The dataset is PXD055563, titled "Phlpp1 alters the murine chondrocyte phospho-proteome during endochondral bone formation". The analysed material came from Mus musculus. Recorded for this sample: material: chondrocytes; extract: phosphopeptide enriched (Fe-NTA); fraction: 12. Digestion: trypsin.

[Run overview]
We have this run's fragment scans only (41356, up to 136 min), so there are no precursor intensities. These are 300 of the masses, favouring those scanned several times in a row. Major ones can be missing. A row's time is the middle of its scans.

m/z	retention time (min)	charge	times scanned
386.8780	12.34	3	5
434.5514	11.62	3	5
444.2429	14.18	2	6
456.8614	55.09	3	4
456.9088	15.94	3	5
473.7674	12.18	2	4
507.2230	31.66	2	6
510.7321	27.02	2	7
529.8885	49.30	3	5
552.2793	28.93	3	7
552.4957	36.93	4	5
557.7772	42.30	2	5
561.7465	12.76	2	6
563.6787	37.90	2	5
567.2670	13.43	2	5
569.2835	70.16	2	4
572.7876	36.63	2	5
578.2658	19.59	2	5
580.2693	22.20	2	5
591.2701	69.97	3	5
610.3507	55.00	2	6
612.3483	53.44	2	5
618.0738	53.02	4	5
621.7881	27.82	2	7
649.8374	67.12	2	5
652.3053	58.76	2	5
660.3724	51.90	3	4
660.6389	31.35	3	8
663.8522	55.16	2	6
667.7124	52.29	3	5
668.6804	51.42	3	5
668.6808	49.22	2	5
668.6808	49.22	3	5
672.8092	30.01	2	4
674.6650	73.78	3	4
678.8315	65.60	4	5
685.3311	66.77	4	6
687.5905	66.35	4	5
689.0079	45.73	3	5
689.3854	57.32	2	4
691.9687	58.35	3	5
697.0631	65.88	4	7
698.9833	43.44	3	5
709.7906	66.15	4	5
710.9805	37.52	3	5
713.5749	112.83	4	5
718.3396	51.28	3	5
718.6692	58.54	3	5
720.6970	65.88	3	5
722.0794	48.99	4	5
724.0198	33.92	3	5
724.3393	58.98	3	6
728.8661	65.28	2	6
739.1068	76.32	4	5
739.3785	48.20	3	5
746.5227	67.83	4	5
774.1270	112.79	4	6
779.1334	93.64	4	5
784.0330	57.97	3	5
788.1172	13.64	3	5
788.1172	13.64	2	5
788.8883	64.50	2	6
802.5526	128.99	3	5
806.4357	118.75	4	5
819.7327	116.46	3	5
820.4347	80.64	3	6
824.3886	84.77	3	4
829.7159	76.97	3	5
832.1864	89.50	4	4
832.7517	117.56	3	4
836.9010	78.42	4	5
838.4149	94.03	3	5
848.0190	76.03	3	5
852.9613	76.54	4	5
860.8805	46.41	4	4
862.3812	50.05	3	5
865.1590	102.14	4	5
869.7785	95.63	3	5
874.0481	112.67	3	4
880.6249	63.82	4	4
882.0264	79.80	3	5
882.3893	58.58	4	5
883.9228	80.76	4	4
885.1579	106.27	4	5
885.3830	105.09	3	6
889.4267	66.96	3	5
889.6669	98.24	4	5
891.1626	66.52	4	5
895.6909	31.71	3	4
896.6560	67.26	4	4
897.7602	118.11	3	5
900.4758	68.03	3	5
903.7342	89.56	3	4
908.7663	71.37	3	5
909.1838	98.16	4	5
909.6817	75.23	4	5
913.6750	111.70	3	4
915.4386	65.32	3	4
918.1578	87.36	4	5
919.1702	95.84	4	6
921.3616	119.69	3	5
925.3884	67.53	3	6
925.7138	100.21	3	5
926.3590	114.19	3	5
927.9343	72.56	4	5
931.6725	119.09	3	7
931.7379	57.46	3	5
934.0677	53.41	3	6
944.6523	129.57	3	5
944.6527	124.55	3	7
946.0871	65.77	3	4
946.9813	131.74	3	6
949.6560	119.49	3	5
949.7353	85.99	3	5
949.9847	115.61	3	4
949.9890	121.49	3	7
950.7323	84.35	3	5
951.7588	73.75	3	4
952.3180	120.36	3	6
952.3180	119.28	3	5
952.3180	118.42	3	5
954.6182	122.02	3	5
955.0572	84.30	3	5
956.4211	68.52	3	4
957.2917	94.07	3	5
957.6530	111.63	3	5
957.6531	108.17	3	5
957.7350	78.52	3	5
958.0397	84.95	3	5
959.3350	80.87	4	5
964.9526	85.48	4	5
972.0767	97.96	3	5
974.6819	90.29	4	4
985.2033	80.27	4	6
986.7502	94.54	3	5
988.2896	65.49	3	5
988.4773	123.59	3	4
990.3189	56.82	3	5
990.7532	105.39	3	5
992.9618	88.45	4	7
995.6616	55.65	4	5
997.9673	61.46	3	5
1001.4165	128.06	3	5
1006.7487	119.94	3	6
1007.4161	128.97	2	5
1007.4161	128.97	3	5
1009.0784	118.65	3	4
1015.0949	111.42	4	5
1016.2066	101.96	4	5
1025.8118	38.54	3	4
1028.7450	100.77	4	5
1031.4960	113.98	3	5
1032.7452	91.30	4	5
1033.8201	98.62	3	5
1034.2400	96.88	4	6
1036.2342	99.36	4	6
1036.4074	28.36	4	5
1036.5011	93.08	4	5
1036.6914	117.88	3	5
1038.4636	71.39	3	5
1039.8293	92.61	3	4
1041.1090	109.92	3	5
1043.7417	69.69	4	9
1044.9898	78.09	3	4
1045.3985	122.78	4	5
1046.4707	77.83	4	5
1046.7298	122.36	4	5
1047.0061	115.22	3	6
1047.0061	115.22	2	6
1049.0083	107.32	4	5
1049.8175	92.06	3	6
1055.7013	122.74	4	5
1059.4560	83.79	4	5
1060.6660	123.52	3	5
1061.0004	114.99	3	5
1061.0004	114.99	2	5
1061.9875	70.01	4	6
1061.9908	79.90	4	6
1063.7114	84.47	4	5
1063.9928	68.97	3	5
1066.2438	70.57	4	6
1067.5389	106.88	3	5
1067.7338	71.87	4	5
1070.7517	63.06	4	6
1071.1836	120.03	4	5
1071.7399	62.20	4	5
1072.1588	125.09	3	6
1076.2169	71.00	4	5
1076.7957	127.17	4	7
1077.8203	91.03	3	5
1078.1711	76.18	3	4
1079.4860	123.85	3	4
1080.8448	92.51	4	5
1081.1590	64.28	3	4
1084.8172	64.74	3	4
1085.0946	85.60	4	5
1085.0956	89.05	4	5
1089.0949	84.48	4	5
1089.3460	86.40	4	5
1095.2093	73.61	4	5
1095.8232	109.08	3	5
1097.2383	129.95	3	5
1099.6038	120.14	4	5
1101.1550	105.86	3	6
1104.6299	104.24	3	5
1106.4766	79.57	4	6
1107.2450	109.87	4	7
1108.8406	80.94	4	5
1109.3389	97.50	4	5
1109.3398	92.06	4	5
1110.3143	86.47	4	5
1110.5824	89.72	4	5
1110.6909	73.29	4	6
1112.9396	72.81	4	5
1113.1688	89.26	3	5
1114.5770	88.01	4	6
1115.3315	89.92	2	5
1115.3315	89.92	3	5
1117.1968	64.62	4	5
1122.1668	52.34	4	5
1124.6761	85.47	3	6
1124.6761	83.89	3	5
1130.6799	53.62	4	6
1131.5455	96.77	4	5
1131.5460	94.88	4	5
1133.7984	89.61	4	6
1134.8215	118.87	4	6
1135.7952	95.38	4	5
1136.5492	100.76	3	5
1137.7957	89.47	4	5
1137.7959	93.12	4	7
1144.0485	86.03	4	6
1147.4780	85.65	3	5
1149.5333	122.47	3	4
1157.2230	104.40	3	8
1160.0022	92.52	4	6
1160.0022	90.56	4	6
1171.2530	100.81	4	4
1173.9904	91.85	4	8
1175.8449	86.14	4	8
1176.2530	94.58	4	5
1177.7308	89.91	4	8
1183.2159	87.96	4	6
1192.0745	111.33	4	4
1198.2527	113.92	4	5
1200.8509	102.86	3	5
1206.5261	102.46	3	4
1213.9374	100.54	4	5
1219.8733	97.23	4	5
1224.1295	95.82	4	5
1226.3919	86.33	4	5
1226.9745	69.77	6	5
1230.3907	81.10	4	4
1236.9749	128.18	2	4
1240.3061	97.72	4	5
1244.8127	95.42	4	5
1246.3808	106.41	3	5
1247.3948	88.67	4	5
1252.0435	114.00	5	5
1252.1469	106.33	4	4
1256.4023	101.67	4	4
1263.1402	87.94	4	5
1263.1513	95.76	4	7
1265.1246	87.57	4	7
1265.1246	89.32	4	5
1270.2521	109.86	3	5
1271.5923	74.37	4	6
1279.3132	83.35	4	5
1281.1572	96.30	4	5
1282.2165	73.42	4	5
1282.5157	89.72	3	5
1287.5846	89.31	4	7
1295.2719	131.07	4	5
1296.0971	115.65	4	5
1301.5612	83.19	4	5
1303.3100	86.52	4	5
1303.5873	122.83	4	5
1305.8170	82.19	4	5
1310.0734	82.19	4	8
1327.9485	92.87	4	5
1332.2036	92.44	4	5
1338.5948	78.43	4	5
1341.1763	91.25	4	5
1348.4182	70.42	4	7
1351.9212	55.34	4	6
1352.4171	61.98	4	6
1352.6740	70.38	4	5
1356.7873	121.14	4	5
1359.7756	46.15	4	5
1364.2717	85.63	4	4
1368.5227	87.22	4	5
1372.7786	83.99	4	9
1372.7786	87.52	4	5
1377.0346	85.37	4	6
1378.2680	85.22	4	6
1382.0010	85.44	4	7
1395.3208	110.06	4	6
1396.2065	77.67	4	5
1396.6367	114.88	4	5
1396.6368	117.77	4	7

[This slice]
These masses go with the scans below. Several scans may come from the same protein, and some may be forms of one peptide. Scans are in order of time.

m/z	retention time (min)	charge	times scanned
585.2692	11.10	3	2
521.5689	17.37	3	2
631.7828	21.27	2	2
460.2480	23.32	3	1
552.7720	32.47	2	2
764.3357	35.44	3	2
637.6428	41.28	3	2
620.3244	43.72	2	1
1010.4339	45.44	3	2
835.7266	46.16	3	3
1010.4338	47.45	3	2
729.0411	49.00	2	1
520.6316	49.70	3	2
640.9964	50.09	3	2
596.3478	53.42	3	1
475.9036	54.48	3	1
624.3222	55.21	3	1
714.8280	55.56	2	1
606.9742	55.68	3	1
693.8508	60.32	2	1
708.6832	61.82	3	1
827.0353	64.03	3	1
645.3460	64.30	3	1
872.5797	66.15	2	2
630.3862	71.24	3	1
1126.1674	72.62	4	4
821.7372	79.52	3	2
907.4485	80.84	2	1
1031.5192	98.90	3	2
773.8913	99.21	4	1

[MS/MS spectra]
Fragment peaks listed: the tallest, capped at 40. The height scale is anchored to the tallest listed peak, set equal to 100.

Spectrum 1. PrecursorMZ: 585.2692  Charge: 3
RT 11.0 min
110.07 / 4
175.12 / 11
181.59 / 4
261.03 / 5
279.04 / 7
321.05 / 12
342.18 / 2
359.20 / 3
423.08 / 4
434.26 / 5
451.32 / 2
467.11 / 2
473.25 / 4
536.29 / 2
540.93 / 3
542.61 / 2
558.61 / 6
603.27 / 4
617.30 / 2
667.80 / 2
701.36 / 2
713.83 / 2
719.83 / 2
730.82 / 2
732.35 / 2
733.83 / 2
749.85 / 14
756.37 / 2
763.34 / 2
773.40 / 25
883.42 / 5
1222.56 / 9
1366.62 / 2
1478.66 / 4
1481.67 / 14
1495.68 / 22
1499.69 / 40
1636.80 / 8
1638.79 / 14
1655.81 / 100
First choice: (tmtpro)-EHS(ph)QDSGRNPSR 90%
From: Multiple myeloma tumor-associated protein 2 homolog (Mmtag2, Q99LX5)
Explained peaks:
110.07 → imm. H
175.12 → y1
342.18 → y3-NH3
359.20 → y3
434.26 → b1
473.25 → y4
756.37 → y7-NH3
773.40 → y7
883.42 → b5-H3PO4
1222.56 → y11-H3PO4

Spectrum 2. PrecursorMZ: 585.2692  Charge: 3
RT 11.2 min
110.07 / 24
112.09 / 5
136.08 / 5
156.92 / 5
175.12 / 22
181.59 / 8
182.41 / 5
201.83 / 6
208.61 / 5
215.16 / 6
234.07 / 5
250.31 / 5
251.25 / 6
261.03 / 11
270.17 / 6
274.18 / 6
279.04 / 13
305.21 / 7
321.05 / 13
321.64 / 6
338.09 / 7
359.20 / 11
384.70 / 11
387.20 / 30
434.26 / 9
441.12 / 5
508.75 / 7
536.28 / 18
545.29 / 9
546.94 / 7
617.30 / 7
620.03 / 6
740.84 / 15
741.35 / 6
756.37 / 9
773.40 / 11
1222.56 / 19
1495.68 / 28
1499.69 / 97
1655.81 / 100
Same precursor as scan 1 and at about the same time. Shared peaks include that scan's b1, y1, y3 and y7.
First choice: (tmtpro)-EHS(ph)QDSGRNPSR 99%
From: Multiple myeloma tumor-associated protein 2 homolog (Mmtag2, Q99LX5)
Explained peaks:
110.07 → imm. H
112.09 → imm. R-NH3
175.12 → y1
305.21 → cleaved tag
359.20 → y3
384.70 → b4-H3PO4^2
387.20 → y7^2
434.26 → b1
508.75 → y9^2
741.35 → b11-H3PO4^2
756.37 → y7-NH3
773.40 → y7
1222.56 → y11-H3PO4

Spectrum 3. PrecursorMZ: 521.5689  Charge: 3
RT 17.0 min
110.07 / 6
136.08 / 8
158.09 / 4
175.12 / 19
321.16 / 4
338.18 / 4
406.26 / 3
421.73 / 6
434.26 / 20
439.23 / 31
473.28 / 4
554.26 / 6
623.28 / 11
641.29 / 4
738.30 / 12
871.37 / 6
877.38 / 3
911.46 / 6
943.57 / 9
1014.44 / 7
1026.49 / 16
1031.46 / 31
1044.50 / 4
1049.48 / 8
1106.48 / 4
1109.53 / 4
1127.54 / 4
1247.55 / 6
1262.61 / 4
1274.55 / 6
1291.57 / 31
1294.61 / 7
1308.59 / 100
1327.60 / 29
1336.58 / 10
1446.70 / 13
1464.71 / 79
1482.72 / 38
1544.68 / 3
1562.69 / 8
First choice: (tmtpro)-EHRDS(ph)DTYR 99%
From: Dual specificity protein kinase CLK3 (Clk3, O35492)
Explained peaks:
110.07 → imm. H
136.08 → imm. Y
158.09 → y1-NH3
175.12 → y1
321.16 → y2-NH3
338.18 → y2
406.26 → a1
421.73 → b4^2
434.26 → b1
439.23 → y3
554.26 → y4
623.28 → y5-H3PO4
738.30 → y6-H3PO4
911.46 → b5-H3PO4
1026.49 → b6-H3PO4
1031.46 → y8-H3PO4
1127.54 → b7-H3PO4
1562.69 → precursor

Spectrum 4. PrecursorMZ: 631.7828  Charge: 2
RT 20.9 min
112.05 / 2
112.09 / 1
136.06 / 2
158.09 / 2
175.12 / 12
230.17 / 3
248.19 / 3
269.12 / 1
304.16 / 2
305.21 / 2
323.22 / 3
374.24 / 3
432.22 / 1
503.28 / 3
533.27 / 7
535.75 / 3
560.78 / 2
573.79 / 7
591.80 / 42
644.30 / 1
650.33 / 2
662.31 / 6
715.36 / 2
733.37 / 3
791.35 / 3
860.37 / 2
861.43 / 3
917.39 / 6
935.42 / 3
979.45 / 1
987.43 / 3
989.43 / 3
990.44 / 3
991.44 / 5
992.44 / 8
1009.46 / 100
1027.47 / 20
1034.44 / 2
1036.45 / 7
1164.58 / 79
First choice: (tmtpro)-S(ph)EETQER 90%
From: Eukaryotic translation initiation factor 4B (Eif4b, Q8BGD9)
Explained peaks:
112.09 → imm. R-NH3
158.09 → y1-NH3
175.12 → y1
304.16 → y2
305.21 → cleaved tag
432.22 → y3
503.28 → b2-H3PO4
533.27 → y4
644.30 → y5-H2O
662.31 → y5
733.37 → b4-H3PO4
791.35 → y6
861.43 → b5-H3PO4

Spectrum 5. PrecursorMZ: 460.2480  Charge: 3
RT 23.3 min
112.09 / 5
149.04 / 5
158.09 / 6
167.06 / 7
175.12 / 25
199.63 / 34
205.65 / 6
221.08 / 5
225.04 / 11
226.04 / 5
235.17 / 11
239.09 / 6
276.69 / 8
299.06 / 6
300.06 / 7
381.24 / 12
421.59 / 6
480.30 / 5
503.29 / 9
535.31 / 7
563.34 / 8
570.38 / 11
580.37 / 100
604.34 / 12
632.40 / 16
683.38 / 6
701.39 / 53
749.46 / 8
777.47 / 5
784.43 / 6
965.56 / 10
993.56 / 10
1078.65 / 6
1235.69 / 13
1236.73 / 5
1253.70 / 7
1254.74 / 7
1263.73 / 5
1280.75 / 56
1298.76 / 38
First choice: no confident match

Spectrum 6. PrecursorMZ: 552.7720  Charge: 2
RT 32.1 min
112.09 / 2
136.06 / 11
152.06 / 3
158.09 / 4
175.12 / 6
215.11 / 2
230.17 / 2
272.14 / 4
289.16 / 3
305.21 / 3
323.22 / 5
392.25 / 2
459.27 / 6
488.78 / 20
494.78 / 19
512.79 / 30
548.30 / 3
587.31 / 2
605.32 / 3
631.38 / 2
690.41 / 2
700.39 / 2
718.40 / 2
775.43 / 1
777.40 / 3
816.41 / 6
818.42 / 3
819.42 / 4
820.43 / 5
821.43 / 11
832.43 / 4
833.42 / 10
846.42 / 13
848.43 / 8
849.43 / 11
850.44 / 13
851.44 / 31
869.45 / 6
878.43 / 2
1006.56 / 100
First choice: (tmtpro)-SSS(ph)GLGGR 50%; or (tmtpro)-SS(ph)SGLGGR 35%; or anything else 15%
From: RNA-binding motif protein, X chromosome (Rbmx, Q9WV02)
Explained peaks under the best match:
112.09 → imm. R-NH3
158.09 → y1-NH3
175.12 → y1
215.11 → y2-NH3
272.14 → y3-NH3
289.16 → y3
305.21 → cleaved tag
392.25 → b1
459.27 → y5
548.30 → b3-H3PO4
605.32 → b4-H3PO4
718.40 → b5-H3PO4
775.43 → b6-H3PO4

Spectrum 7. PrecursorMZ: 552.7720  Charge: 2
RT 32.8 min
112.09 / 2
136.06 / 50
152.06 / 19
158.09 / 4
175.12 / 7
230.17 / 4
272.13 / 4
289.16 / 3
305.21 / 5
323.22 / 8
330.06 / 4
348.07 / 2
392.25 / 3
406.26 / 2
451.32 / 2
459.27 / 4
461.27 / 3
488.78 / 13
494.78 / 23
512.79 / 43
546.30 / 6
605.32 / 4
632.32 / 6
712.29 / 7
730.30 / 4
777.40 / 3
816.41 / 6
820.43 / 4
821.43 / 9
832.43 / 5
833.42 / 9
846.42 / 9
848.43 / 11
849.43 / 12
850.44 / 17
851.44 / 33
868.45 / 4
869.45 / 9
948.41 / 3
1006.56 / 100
First choice: (tmtpro)-SS(ph)SGLGGR 80%; or anything else 20%
From: RNA-binding motif protein, X chromosome (Rbmx, Q9WV02), if the peptide is right
Explained peaks:
112.09 → imm. R-NH3
158.09 → y1-NH3
175.12 → y1
272.13 → y3-NH3
289.16 → y3
305.21 → cleaved tag
392.25 → b1
459.27 → y5
461.27 → b2-H3PO4
546.30 → y6
605.32 → b4-H3PO4

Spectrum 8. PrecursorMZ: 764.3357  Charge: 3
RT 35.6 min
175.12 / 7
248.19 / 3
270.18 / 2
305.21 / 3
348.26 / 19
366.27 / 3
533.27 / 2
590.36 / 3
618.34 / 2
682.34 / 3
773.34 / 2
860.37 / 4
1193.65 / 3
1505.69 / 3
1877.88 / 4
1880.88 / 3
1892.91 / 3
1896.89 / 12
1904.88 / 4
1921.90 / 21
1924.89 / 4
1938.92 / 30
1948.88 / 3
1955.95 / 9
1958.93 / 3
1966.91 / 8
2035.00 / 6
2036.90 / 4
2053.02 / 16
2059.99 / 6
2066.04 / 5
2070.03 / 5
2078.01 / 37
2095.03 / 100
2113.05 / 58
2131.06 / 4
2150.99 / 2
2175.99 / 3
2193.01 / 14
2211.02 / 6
First choice: (tmtpro)-ERHPS(ph)WRS(ph)EETQER 85%; or (tmtpro)-ERHPS(ph)WRSEET(ph)QER 5%
From: Eukaryotic translation initiation factor 4B (Eif4b, Q8BGD9)
Explained peaks under the best match:
175.12 → y1
305.21 → cleaved tag
533.27 → y4
590.36 → b2
618.34 → b7-H3PO4^2
773.34 → y6-H2O
860.37 → y7-H3PO4

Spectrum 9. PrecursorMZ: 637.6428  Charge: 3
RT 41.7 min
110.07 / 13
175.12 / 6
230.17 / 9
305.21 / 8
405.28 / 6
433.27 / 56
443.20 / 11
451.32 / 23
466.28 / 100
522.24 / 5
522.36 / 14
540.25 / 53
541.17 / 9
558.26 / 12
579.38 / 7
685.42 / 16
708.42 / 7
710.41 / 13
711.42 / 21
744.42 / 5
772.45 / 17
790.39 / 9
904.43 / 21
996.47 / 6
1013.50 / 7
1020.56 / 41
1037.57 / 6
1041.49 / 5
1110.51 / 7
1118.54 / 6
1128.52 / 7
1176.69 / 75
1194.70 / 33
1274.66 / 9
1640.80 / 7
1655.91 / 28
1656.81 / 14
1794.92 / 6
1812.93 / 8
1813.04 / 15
First choice: (tmtpro)-S(ph)ESAENHSYAK(tmtpro) 55%; or (tmtpro)-SES(ph)AENHSYAK(tmtpro) 45%
From: Erbin (Erbin, Q80TH2)
Explained peaks under the best match:
110.07 → imm. H
305.21 → cleaved tag
451.32 → y1
522.36 → y2
685.42 → y3
772.45 → y4
790.39 → b5-H3PO4
904.43 → b6-H3PO4
1041.49 → b7-H3PO4
1128.52 → b8-H3PO4

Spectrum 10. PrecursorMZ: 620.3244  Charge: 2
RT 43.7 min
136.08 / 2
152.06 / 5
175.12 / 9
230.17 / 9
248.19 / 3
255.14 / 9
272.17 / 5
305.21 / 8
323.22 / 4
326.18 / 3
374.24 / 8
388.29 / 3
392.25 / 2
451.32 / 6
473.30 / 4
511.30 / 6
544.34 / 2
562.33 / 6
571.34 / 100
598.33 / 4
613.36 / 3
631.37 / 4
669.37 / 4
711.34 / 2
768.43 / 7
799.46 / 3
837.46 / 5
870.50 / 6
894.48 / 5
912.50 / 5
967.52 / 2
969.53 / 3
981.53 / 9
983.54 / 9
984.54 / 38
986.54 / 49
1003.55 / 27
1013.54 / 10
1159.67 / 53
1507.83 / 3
First choice: (tmtpro)-S(ph)AVPASAPR 45%; or (tmtpro)-S(ph)AVPASPAR 20%; or (tmtpro)-S(ph)VAPASPAR 10%; or anything else 25%
Explained peaks under the best match:
175.12 → y1
255.14 → y2-NH3
272.17 → y2
305.21 → cleaved tag
326.18 → y3-NH3
544.34 → b3-H3PO4
571.34 → precursor-H3PO4^2
598.33 → y6
768.43 → y8
799.46 → b6-H3PO4
870.50 → b7-H3PO4

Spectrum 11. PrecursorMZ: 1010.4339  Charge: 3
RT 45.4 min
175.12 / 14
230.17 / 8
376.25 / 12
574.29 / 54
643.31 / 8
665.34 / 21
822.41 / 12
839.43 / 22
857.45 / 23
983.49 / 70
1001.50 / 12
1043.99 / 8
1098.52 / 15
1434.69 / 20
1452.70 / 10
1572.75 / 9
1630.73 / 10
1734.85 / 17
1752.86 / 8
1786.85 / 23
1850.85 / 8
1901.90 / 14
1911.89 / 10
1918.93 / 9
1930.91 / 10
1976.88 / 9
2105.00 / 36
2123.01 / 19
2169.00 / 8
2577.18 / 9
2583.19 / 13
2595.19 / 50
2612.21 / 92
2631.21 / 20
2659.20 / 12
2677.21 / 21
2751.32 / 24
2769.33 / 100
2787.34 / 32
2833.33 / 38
First choice: (tmtpro)-ASSDGEGT(ph)M(ox)SRPASVDGS(ph)PVSPSTNR 20%; or (tmtpro)-ASSDGEGT(ph)M(ox)SRPASVDGSPVS(ph)PSTNR 20%; or (tmtpro)-ASSDGEGTM(ox)S(ph)RPASVDGS(ph)PVSPSTNR 15%; or (tmtpro)-ASSDGEGTM(ox)S(ph)RPASVDGSPVS(ph)PSTNR 15%; or anything else 30%
From: Insulin receptor substrate 1 (Irs1, P35569), if the peptide is right
Explained peaks under the best match:
175.12 → y1
376.25 → b1
574.29 → y5
643.31 → y6-H2O
665.34 → b4
839.43 → y8-H2O
857.45 → y8
983.49 → y10-H3PO4
1098.52 → y11-H3PO4
1452.70 → y15-H3PO4
1850.85 → b16-H3PO4

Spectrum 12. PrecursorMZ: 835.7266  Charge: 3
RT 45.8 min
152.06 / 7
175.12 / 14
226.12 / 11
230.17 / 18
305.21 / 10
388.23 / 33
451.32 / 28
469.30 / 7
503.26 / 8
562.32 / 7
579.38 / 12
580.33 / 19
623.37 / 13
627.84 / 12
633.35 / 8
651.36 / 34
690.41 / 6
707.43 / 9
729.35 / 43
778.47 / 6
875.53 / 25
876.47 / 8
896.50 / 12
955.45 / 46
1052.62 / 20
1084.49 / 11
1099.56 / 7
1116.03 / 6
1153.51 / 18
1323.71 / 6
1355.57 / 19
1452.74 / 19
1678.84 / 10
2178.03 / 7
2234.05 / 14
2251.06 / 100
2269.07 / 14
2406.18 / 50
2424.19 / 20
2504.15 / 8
First choice: (tmtpro)-K(tmtpro)AEDSDS(ph)EPEPEDNVR 99%
From: 5'-3' exoribonuclease 2 (Xrn2, Q9DBR1)
Explained peaks:
175.12 → y1
305.21 → cleaved tag
388.23 → y3
469.30 → b3^2
503.26 → y4
627.84 → b6^2
729.35 → y6
955.45 → y8
1052.62 → b4
1084.49 → y9
1153.51 → y10-H3PO4
1323.71 → b7-H3PO4
1355.57 → y12-H3PO4
1452.74 → b8-H3PO4
1678.84 → b10-H3PO4

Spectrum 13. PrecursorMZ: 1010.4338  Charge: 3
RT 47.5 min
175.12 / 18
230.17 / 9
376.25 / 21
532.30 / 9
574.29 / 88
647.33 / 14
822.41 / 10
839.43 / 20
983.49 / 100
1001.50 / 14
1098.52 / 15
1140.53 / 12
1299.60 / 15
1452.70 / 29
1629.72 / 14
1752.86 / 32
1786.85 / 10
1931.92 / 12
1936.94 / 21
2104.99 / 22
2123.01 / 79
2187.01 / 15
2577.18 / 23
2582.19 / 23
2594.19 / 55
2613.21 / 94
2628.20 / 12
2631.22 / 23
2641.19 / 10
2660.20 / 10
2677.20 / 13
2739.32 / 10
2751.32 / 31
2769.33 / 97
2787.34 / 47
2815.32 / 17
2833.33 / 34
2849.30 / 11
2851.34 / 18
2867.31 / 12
First choice: (tmtpro)-ASS(ph)DGEGTM(ox)SRPASVDGSPVS(ph)PSTNR 60%; or (tmtpro)-AS(ph)SDGEGTM(ox)SRPASVDGSPVS(ph)PSTNR 20%; or anything else 20%
From: Insulin receptor substrate 1 (Irs1, P35569)
Explained peaks under the best match:
175.12 → y1
376.25 → b1
532.30 → b3-H3PO4
574.29 → y5
647.33 → b4-H3PO4
839.43 → y8-H3PO4
983.49 → y10-H3PO4
1098.52 → y11-H3PO4
1452.70 → y15-H3PO4
2187.01 → y22-H3PO4

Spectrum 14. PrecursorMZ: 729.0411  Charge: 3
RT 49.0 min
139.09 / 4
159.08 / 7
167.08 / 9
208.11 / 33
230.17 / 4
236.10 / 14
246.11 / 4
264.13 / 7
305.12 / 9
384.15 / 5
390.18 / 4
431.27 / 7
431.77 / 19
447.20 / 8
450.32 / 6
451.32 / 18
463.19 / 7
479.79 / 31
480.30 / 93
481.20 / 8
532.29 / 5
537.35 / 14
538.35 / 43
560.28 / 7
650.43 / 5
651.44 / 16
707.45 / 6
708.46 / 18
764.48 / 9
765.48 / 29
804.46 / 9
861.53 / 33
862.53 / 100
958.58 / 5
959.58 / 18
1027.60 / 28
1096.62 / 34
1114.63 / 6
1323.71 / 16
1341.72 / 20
First choice: unassigned

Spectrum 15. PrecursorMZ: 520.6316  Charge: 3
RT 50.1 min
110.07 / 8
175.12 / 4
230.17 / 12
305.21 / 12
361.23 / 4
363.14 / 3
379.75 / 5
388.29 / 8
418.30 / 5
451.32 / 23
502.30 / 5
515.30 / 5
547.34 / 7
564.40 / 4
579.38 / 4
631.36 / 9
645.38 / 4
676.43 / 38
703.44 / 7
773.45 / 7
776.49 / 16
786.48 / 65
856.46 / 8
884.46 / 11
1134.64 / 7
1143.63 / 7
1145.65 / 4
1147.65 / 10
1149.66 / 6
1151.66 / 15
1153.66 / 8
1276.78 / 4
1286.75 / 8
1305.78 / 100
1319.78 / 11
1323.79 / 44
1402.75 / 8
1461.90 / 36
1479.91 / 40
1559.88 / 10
First choice: (tmtpro)-LERT(ph)PQK(tmtpro) 99%
From: Replication factor C subunit 1 (Rfc1, P35601)
Explained peaks:
305.21 → cleaved tag
418.30 → b1
451.32 → y1
547.34 → b2
579.38 → y2
676.43 → y3
703.44 → b3
786.48 → b4-H3PO4
856.46 → a4
884.46 → b4
1559.88 → precursor

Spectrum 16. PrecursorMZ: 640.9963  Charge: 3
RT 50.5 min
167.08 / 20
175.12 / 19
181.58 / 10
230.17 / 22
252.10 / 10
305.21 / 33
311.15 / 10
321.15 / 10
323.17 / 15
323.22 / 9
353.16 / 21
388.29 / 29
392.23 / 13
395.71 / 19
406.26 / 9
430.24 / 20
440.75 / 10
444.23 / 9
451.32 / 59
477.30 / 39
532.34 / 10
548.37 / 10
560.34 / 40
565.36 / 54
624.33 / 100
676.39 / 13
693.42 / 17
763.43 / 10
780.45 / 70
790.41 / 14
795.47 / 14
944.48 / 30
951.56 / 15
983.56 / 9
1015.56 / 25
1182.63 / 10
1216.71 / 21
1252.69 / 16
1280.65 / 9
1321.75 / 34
First choice: (tmtpro)-TAM(ox)PS(ph)PGVSQNK(tmtpro) 99%
From: B-cell CLL/lymphoma 9-like protein (Bcl9l, Q67FY2)
Explained peaks:
305.21 → cleaved tag
406.26 → b1
451.32 → y1
477.30 → b2
560.34 → b3-CH4SO
565.36 → y2
624.33 → b3
676.39 → y3-NH3
693.42 → y3
763.43 → y4-NH3
780.45 → y4
790.41 → b5-H3PO4
944.48 → b7-H3PO4

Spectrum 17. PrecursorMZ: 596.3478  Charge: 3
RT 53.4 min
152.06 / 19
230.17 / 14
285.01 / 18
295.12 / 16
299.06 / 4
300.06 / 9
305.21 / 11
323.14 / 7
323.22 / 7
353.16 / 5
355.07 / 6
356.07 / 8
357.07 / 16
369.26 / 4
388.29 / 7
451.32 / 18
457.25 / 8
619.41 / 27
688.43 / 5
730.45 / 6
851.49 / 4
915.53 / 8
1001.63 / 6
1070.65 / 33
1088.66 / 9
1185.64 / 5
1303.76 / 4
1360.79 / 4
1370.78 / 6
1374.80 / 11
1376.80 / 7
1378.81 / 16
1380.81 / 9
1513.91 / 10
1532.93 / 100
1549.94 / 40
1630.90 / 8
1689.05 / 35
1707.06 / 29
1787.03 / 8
First choice: (tmtpro)-K(tmtpro)TYS(ph)PAK(tmtpro) 98%
From: Replication factor C subunit 1 (Rfc1, P35601)
Explained peaks:
305.21 → cleaved tag
369.26 → b1^2
451.32 → y1
619.41 → y3
688.43 → y4-H3PO4
851.49 → y5-H3PO4
1001.63 → b3
1070.65 → b4-H3PO4
1787.03 → precursor

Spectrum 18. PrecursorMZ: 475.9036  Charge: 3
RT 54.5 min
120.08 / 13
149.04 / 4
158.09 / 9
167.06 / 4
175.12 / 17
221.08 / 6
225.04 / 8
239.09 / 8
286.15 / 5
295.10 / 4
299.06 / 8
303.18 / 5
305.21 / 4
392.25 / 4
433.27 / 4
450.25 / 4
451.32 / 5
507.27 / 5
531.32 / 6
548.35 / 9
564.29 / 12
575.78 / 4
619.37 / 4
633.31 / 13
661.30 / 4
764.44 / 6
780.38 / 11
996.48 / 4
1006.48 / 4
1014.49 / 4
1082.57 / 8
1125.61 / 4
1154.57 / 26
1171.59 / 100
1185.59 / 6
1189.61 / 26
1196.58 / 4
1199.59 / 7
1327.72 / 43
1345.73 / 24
First choice: (tmtpro)-SRFS(ph)GGFGAR 99%
From: ATP-dependent RNA helicase DDX3X (Ddx3x, Q62167) (or a close relative)
Explained peaks:
120.08 → imm. F
158.09 → y1-NH3
175.12 → y1
286.15 → y3-NH3
303.18 → y3
305.21 → cleaved tag
392.25 → b1
450.25 → y4
507.27 → y5
531.32 → b2-NH3
548.35 → b2
564.29 → y6
633.31 → y7-H3PO4
764.44 → b4-H3PO4
780.38 → y8-H3PO4
1082.57 → b8-H3PO4

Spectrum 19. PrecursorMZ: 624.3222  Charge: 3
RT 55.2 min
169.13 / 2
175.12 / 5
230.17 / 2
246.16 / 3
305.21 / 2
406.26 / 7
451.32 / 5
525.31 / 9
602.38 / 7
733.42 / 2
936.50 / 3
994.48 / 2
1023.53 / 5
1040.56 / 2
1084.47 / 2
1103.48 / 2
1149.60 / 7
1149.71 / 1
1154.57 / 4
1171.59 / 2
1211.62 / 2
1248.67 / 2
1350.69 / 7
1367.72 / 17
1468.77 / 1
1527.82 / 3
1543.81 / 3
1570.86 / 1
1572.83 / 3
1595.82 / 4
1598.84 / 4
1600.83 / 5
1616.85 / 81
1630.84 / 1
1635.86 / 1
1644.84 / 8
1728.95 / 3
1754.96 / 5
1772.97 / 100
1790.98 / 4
First choice: (tmtpro)-TPVMSGSQRPLS(ph)AR 98%
From: Erbin (Erbin, Q80TH2)
Explained peaks:
175.12 → y1
246.16 → y2
305.21 → cleaved tag
406.26 → b1
525.31 → y5-H3PO4
602.38 → b3
733.42 → b4
994.48 → y8
1040.56 → y10-H3PO4
1171.59 → y11-H3PO4
1248.67 → b9
1367.72 → y13-H3PO4
1527.82 → b12-H3PO4

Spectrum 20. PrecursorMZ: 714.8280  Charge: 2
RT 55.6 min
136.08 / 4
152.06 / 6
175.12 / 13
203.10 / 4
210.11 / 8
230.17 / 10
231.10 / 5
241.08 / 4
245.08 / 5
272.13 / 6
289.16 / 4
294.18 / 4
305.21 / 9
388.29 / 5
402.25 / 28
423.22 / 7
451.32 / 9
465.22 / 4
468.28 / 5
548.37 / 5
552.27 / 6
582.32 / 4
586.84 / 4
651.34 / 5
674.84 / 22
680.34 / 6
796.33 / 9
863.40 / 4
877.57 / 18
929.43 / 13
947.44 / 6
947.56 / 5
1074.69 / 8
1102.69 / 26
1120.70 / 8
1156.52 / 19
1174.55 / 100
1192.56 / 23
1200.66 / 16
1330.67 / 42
First choice: (tmtpro)-YNS(ph)YDINR 99%
From: DENN domain-containing protein 5B (Dennd5b, A2RSQ0)
Explained peaks:
136.08 → imm. Y
175.12 → y1
272.13 → y2-NH3
289.16 → y2
305.21 → cleaved tag
402.25 → y3
468.28 → b1
582.32 → b2
651.34 → b3-H3PO4
680.34 → y5
863.40 → y7-H3PO4
929.43 → b5-H3PO4

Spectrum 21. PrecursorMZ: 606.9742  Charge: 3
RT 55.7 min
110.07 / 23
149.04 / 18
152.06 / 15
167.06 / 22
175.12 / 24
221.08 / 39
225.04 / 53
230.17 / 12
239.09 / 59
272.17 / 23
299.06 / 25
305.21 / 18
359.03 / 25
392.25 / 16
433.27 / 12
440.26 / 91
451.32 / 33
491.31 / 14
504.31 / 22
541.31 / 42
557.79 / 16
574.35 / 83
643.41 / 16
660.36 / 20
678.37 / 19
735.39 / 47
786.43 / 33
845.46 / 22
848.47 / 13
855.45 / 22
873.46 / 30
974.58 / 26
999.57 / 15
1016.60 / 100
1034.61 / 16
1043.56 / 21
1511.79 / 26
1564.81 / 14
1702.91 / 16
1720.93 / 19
First choice: (tmtpro)-SVT(ph)PDSLGHTPPAR 98%
From: Insulin receptor substrate 1 (Irs1, P35569)
Explained peaks:
110.07 → imm. H
175.12 → y1
305.21 → cleaved tag
392.25 → b1
440.26 → y4
491.31 → b2
541.31 → y5
574.35 → b3-H3PO4
660.36 → y6-H2O
678.37 → y6
735.39 → y7
786.43 → b5-H3PO4
848.47 → y8
873.46 → b6-H3PO4
1043.56 → b8-H3PO4

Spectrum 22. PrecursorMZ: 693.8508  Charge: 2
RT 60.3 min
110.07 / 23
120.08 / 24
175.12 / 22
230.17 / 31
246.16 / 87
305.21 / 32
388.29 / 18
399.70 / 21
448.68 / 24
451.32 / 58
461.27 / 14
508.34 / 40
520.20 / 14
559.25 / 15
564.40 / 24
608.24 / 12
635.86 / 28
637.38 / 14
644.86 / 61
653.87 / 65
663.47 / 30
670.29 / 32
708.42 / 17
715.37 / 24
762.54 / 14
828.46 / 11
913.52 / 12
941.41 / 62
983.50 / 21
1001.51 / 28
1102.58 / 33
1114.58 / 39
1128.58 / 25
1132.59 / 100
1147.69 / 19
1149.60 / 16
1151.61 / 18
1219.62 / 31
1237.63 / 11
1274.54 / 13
First choice: (tmtpro)-S(ph)SLPAVSDAR 50%; or (tmtpro)-SS(ph)LPAVSDAR 40%
From: Actin-binding protein WASF2 (Wasf2, Q8BH43)
Explained peaks under the best match:
175.12 → y1
246.16 → y2
305.21 → cleaved tag
461.27 → b2-H3PO4
644.86 → precursor-H3PO4^2
715.37 → y7
828.46 → y8

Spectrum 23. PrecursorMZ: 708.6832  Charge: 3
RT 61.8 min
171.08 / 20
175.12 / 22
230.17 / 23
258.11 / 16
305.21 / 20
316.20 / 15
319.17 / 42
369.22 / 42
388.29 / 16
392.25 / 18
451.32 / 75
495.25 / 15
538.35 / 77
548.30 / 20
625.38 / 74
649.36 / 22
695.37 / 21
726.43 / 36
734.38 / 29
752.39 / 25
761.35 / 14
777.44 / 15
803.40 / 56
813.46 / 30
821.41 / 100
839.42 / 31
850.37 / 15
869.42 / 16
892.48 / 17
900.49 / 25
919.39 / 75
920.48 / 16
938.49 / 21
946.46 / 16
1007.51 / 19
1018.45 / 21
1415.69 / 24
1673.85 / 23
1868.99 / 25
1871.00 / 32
First choice: (tmtpro)-SSS(ph)FGSVSTSSTSSK(tmtpro) 55%; or (tmtpro)-SS(ph)SFGSVSTSSTSSK(tmtpro) 40%
From: Sorting nexin-16 (Snx16, Q8C080)
Explained peaks under the best match:
305.21 → cleaved tag
392.25 → b1
451.32 → y1
538.35 → y2
548.30 → b3-H3PO4
625.38 → y3
695.37 → b4-H3PO4
726.43 → y4
752.39 → b5-H3PO4
813.46 → y5
839.42 → b6-H3PO4
850.37 → b5
900.49 → y6
919.39 → b6-H2O
938.49 → b7-H3PO4
1018.45 → b7-H2O

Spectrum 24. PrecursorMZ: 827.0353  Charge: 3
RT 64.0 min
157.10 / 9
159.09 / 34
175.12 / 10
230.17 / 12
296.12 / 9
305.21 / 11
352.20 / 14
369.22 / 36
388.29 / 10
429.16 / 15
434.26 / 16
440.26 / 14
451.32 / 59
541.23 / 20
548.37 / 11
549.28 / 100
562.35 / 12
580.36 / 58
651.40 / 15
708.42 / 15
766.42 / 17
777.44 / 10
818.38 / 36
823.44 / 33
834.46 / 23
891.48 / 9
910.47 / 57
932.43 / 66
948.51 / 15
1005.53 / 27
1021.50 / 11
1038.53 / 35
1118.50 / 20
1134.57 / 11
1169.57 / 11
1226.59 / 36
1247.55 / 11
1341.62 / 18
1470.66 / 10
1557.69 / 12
First choice: (tmtpro)-EDPGDNWEEGGGGS(ph)GAEK(tmtpro) 99%
From: Protein CDV3 (Cdv3, Q4VAA2)
Explained peaks:
159.09 → imm. W
305.21 → cleaved tag
434.26 → b1
451.32 → y1
549.28 → b2
562.35 → y2-H2O
580.36 → y2
651.40 → y3
708.42 → y4
777.44 → y5-H3PO4
818.38 → b5
834.46 → y6-H3PO4
891.48 → y7-H3PO4
932.43 → b6
948.51 → y8-H3PO4
1005.53 → y9-H3PO4
1118.50 → b7
1134.57 → y10-H3PO4
1247.55 → b8

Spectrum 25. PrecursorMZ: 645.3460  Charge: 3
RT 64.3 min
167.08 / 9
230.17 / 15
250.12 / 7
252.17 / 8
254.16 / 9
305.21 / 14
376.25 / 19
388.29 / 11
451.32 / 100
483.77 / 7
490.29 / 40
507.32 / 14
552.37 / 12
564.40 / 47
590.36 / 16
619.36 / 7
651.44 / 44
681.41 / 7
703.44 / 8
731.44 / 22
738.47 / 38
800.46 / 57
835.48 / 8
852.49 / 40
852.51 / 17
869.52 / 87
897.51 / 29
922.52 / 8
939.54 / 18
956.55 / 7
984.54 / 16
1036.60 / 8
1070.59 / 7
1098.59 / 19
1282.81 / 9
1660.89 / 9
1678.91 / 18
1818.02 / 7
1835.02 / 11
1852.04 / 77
First choice: (tmtpro)-ANQIS(ph)PSNSSLK(tmtpro) 99%
From: B-cell CLL/lymphoma 9-like protein (Bcl9l, Q67FY2)
Explained peaks:
305.21 → cleaved tag
376.25 → b1
451.32 → y1
490.29 → b2
564.40 → y2
590.36 → a3
651.44 → y3
703.44 → a4
731.44 → b4
738.47 → y4
800.46 → b5-H3PO4
835.48 → y5-NH3
852.51 → y5
897.51 → b6-H3PO4
922.52 → y6-NH3
939.54 → y6
984.54 → b7-H3PO4
1036.60 → y7
1098.59 → b8-H3PO4

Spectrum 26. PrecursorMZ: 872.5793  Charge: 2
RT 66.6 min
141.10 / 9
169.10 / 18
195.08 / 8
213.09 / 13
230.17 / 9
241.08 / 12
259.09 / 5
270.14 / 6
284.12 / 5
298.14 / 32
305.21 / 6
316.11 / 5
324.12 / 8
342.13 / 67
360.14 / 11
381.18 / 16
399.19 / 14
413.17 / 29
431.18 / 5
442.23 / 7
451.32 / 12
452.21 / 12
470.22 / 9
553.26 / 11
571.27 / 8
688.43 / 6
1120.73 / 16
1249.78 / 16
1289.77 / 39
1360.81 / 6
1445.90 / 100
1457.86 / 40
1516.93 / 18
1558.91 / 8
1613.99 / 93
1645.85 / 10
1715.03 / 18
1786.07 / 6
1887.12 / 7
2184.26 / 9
First choice: (ac)-SK(tmtpro)VVTK(tmtpro)K(tmtpro) 30%; or anything else 70%
From: ribose-phosphate diphosphokinase (Prps1l1, Q32M04), if the peptide is right
Explained peaks:
305.21 → cleaved tag
451.32 → y1

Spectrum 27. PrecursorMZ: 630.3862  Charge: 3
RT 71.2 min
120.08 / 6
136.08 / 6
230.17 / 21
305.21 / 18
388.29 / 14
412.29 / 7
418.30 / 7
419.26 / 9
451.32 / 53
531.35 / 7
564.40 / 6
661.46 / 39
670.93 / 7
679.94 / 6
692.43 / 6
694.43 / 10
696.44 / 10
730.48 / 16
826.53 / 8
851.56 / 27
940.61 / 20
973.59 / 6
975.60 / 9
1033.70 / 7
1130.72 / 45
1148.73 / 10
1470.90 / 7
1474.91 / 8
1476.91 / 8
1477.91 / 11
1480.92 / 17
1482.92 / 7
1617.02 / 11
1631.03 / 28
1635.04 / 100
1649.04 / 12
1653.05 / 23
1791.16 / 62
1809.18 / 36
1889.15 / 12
First choice: (tmtpro)-NK(tmtpro)PLS(ph)PIK(tmtpro) 99%
From: Replication factor C subunit 1 (Rfc1, P35601)
Explained peaks:
305.21 → cleaved tag
419.26 → b1
451.32 → y1
531.35 → b4^2
564.40 → y2
661.46 → y3
670.93 → b7-H3PO4^2
730.48 → y4-H3PO4
851.56 → b2
940.61 → y6-H3PO4
1130.72 → b5-H3PO4
1470.90 → y7
1889.15 → precursor

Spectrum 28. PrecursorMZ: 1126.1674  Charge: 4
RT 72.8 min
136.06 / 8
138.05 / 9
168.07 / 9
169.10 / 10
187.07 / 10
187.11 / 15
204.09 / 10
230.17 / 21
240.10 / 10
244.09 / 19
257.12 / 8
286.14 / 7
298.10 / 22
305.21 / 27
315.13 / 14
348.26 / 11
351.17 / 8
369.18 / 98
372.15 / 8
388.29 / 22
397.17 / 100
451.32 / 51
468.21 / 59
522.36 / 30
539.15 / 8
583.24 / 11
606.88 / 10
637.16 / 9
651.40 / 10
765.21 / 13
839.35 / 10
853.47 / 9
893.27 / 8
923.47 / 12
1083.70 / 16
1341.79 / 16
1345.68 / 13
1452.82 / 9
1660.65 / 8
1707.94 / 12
First choice: unknown

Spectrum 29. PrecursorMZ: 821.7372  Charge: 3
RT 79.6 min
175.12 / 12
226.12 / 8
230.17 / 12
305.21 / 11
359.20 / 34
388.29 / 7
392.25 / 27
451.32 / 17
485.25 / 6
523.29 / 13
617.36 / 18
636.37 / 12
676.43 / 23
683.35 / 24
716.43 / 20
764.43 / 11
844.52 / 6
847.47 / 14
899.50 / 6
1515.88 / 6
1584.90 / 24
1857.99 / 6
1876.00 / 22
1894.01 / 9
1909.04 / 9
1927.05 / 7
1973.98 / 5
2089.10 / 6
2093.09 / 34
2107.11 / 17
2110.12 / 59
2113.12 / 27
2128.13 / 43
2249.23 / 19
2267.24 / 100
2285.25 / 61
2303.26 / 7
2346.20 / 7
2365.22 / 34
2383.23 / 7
First choice: (tmtpro)-SPQVLSSSLGVRS(ph)PTGS(ph)PSR 75%; or (tmtpro)-SPQVLS(ph)SSLGVRSPTGS(ph)PSR 5%; or anything else 20%
From: B-cell CLL/lymphoma 9-like protein (Bcl9l, Q67FY2), if the peptide is right
Explained peaks under the best match:
175.12 → y1
305.21 → cleaved tag
359.20 → y3
392.25 → b1
485.25 → y5-H3PO4
617.36 → b3
683.35 → y7-H3PO4
716.43 → b4
1515.88 → b12
1584.90 → b13-H3PO4
1973.98 → y19-H3PO4

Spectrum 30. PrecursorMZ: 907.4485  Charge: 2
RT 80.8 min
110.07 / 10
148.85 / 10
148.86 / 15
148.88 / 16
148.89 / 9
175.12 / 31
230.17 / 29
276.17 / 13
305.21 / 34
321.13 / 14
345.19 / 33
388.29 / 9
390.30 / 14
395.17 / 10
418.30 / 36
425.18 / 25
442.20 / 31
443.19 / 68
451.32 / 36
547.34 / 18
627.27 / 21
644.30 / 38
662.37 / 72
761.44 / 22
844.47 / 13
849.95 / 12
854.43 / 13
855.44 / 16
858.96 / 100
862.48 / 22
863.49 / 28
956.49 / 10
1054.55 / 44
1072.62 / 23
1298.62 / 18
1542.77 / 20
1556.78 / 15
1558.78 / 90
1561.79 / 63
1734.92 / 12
First choice: (tmtpro)-IEDVTPIPSDS(ph)TR 95%
From: Small ribosomal subunit protein uS11 (Rps14, P62264)
Explained peaks:
175.12 → y1
276.17 → y2
305.21 → cleaved tag
345.19 → y3-H3PO4
390.30 → a1
418.30 → b1
547.34 → b2
644.30 → y6-H3PO4
662.37 → b3
761.44 → b4
844.47 → b5-H2O
854.43 → y8-H3PO4
862.48 → b5
1054.55 → y10-H3PO4
1072.62 → b7
1298.62 → y12-H3PO4

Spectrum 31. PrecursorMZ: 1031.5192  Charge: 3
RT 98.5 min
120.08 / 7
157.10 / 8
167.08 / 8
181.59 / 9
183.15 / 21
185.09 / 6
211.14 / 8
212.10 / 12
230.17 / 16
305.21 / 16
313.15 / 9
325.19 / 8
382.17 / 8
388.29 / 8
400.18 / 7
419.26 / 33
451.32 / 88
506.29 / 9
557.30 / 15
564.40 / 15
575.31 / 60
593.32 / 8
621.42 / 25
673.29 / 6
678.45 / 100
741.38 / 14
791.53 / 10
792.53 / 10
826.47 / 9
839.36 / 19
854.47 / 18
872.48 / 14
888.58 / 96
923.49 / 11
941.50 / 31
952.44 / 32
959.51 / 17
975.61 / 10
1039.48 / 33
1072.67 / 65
First choice: (tmtpro)-NSS(ph)PSISPNTSFASDGSPSPLGGIK(tmtpro) 95%
From: 5'-3' exoribonuclease 2 (Xrn2, Q9DBR1)
Explained peaks:
120.08 → imm. F
157.10 → internal PS-CO
167.08 → internal PS-H2O
183.15 → internal PL-CO
185.09 → internal PS
211.14 → internal PL
212.10 → internal PN
305.21 → cleaved tag
313.15 → internal PNT
325.19 → internal PLGG
400.18 → internal SPNT
419.26 → b1
451.32 → y1
506.29 → b2
564.40 → y2
575.31 → b3-H3PO4
621.42 → y3
673.29 → b3
678.45 → y4
791.53 → y5
792.53 → y5 13C
839.36 → b5-H2O
872.48 → b6-H3PO4
888.58 → y6
952.44 → b6-H2O
959.51 → b7-H3PO4
975.61 → y7
1039.48 → b7-H2O
1072.67 → y8

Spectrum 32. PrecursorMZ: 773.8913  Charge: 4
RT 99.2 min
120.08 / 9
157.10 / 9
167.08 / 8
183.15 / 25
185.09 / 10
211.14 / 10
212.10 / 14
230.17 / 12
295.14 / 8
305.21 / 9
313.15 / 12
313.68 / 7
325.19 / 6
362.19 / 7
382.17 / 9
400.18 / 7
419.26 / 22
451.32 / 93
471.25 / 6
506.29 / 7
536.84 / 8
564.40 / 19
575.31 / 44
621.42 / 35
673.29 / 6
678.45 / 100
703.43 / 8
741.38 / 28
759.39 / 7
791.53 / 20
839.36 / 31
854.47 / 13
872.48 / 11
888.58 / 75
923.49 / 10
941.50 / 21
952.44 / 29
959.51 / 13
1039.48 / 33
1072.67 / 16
The same neutral mass as scan 31, in a different charge state. The peaks in common include scan 31's b3, y1, y2, y3, y4, y5, y6 and y8.
First choice: (tmtpro)-NSS(ph)PSISPNTSFASDGSPSPLGGIK(tmtpro) 95%
From: 5'-3' exoribonuclease 2 (Xrn2, Q9DBR1)
Explained peaks:
120.08 → imm. F
157.10 → internal PS-CO
167.08 → internal PS-H2O
183.15 → internal PL-CO
185.09 → internal PS
211.14 → internal PL
212.10 → internal PN
295.14 → internal PNT-H2O
305.21 → cleaved tag
313.15 → internal PNT
325.19 → internal PLGG
400.18 → internal SPNT
419.26 → b1
451.32 → y1
506.29 → b2
536.84 → y8^2
564.40 → y2
575.31 → b3-H3PO4
621.42 → y3
673.29 → b3
678.45 → y4
759.39 → b5-H3PO4
791.53 → y5
839.36 → b5-H2O
872.48 → b6-H3PO4
888.58 → y6
952.44 → b6-H2O
959.51 → b7-H3PO4
1039.48 → b7-H2O
1072.67 → y8

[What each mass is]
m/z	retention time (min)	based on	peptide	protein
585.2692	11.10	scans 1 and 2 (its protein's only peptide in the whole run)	(tmtpro)-EHS(ph)QDSGRNPSR	Mmtag2 (rests on one peptide)
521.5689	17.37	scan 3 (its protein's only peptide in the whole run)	(tmtpro)-EHRDS(ph)DTYR	Clk3 (rests on one peptide)
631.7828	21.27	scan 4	(tmtpro)-S(ph)EETQER	Eif4b
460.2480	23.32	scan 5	no label	-
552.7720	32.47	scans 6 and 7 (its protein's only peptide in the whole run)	(tmtpro)-SS(ph)SGLGGR (uncertain)	Rbmx, if the peptide is right (rests on one peptide)
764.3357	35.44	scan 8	(tmtpro)-ERHPS(ph)WRS(ph)EETQER (site uncertain)	Eif4b
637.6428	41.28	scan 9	(tmtpro)-S(ph)ESAENHSYAK(tmtpro) (site uncertain)	Erbin
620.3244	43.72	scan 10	(tmtpro)-S(ph)AVPASAPR (only a guess)	-
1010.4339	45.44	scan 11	(tmtpro)-ASSDGEGT(ph)M(ox)SRPASVDGS(ph)PVSPSTNR (only a guess)	Irs1, if the peptide is right
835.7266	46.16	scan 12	(tmtpro)-K(tmtpro)AEDSDS(ph)EPEPEDNVR	Xrn2
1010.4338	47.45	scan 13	(tmtpro)-ASS(ph)DGEGTM(ox)SRPASVDGSPVS(ph)PSTNR (site uncertain)	Irs1
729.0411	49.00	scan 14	no label	-
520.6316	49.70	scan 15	(tmtpro)-LERT(ph)PQK(tmtpro)	Rfc1
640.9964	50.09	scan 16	(tmtpro)-TAM(ox)PS(ph)PGVSQNK(tmtpro)	Bcl9l
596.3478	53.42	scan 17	(tmtpro)-K(tmtpro)TYS(ph)PAK(tmtpro)	Rfc1
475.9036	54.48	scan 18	(tmtpro)-SRFS(ph)GGFGAR	Ddx3x (or a close relative)
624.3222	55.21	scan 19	(tmtpro)-TPVMSGSQRPLS(ph)AR	Erbin
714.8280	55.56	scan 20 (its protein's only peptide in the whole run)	(tmtpro)-YNS(ph)YDINR	Dennd5b (rests on one peptide)
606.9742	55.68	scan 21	(tmtpro)-SVT(ph)PDSLGHTPPAR	Irs1
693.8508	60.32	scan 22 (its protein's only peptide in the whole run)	(tmtpro)-S(ph)SLPAVSDAR (site uncertain)	Wasf2 (rests on one peptide)
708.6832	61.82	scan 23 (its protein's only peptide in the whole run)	(tmtpro)-SSS(ph)FGSVSTSSTSSK(tmtpro) (site uncertain)	Snx16 (rests on one peptide)
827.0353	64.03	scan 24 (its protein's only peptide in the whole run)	(tmtpro)-EDPGDNWEEGGGGS(ph)GAEK(tmtpro)	Cdv3 (rests on one peptide)
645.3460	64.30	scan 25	(tmtpro)-ANQIS(ph)PSNSSLK(tmtpro)	Bcl9l
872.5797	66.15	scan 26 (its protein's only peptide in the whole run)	(ac)-SK(tmtpro)VVTK(tmtpro)K(tmtpro) (only a guess)	Prps1l1, if the peptide is right (rests on one peptide)
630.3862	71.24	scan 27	(tmtpro)-NK(tmtpro)PLS(ph)PIK(tmtpro)	Rfc1
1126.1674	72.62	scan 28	no label	-
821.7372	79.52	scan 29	(tmtpro)-SPQVLSSSLGVRS(ph)PTGS(ph)PSR (uncertain)	Bcl9l, if the peptide is right
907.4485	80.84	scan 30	(tmtpro)-IEDVTPIPSDS(ph)TR	Rps14
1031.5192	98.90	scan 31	(tmtpro)-NSS(ph)PSISPNTSFASDGSPSPLGGIK(tmtpro)	Xrn2
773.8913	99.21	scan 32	(tmtpro)-NSS(ph)PSISPNTSFASDGSPSPLGGIK(tmtpro)	Xrn2

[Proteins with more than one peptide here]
- Scans 4 and 8: 2 peptides of Eukaryotic translation initiation factor 4B (Eif4b, Q8BGD9). These scans cover residues 402-415 of its 611 residues.
- Scans 9 and 19: 2 peptides of Erbin (Erbin, Q80TH2). These scans cover residues 1011-1021 and 1109-1122 of its 1402 residues.
- Scans 12, 31 and 32: 2 peptides of 5'-3' exoribonuclease 2 (Xrn2, Q9DBR1). These scans cover residues 469-493 and 495-510 of its 951 residues.
- Scans 13 and 21: 2 peptides of Insulin receptor substrate 1 (Irs1, P35569). These scans cover residues 323-348 and 439-452 of its 1233 residues. Scan 11 may belong here too.
- Scans 15, 17 and 27: 3 peptides of Replication factor C subunit 1 (Rfc1, P35601). These scans cover residues 151-158, 278-284 and 501-507 of its 1131 residues.
- Scans 16 and 25: 2 peptides of B-cell CLL/lymphoma 9-like protein (Bcl9l, Q67FY2). These scans cover residues 84-95 and 1010-1021 of its 1494 residues. Scan 29 may belong here too.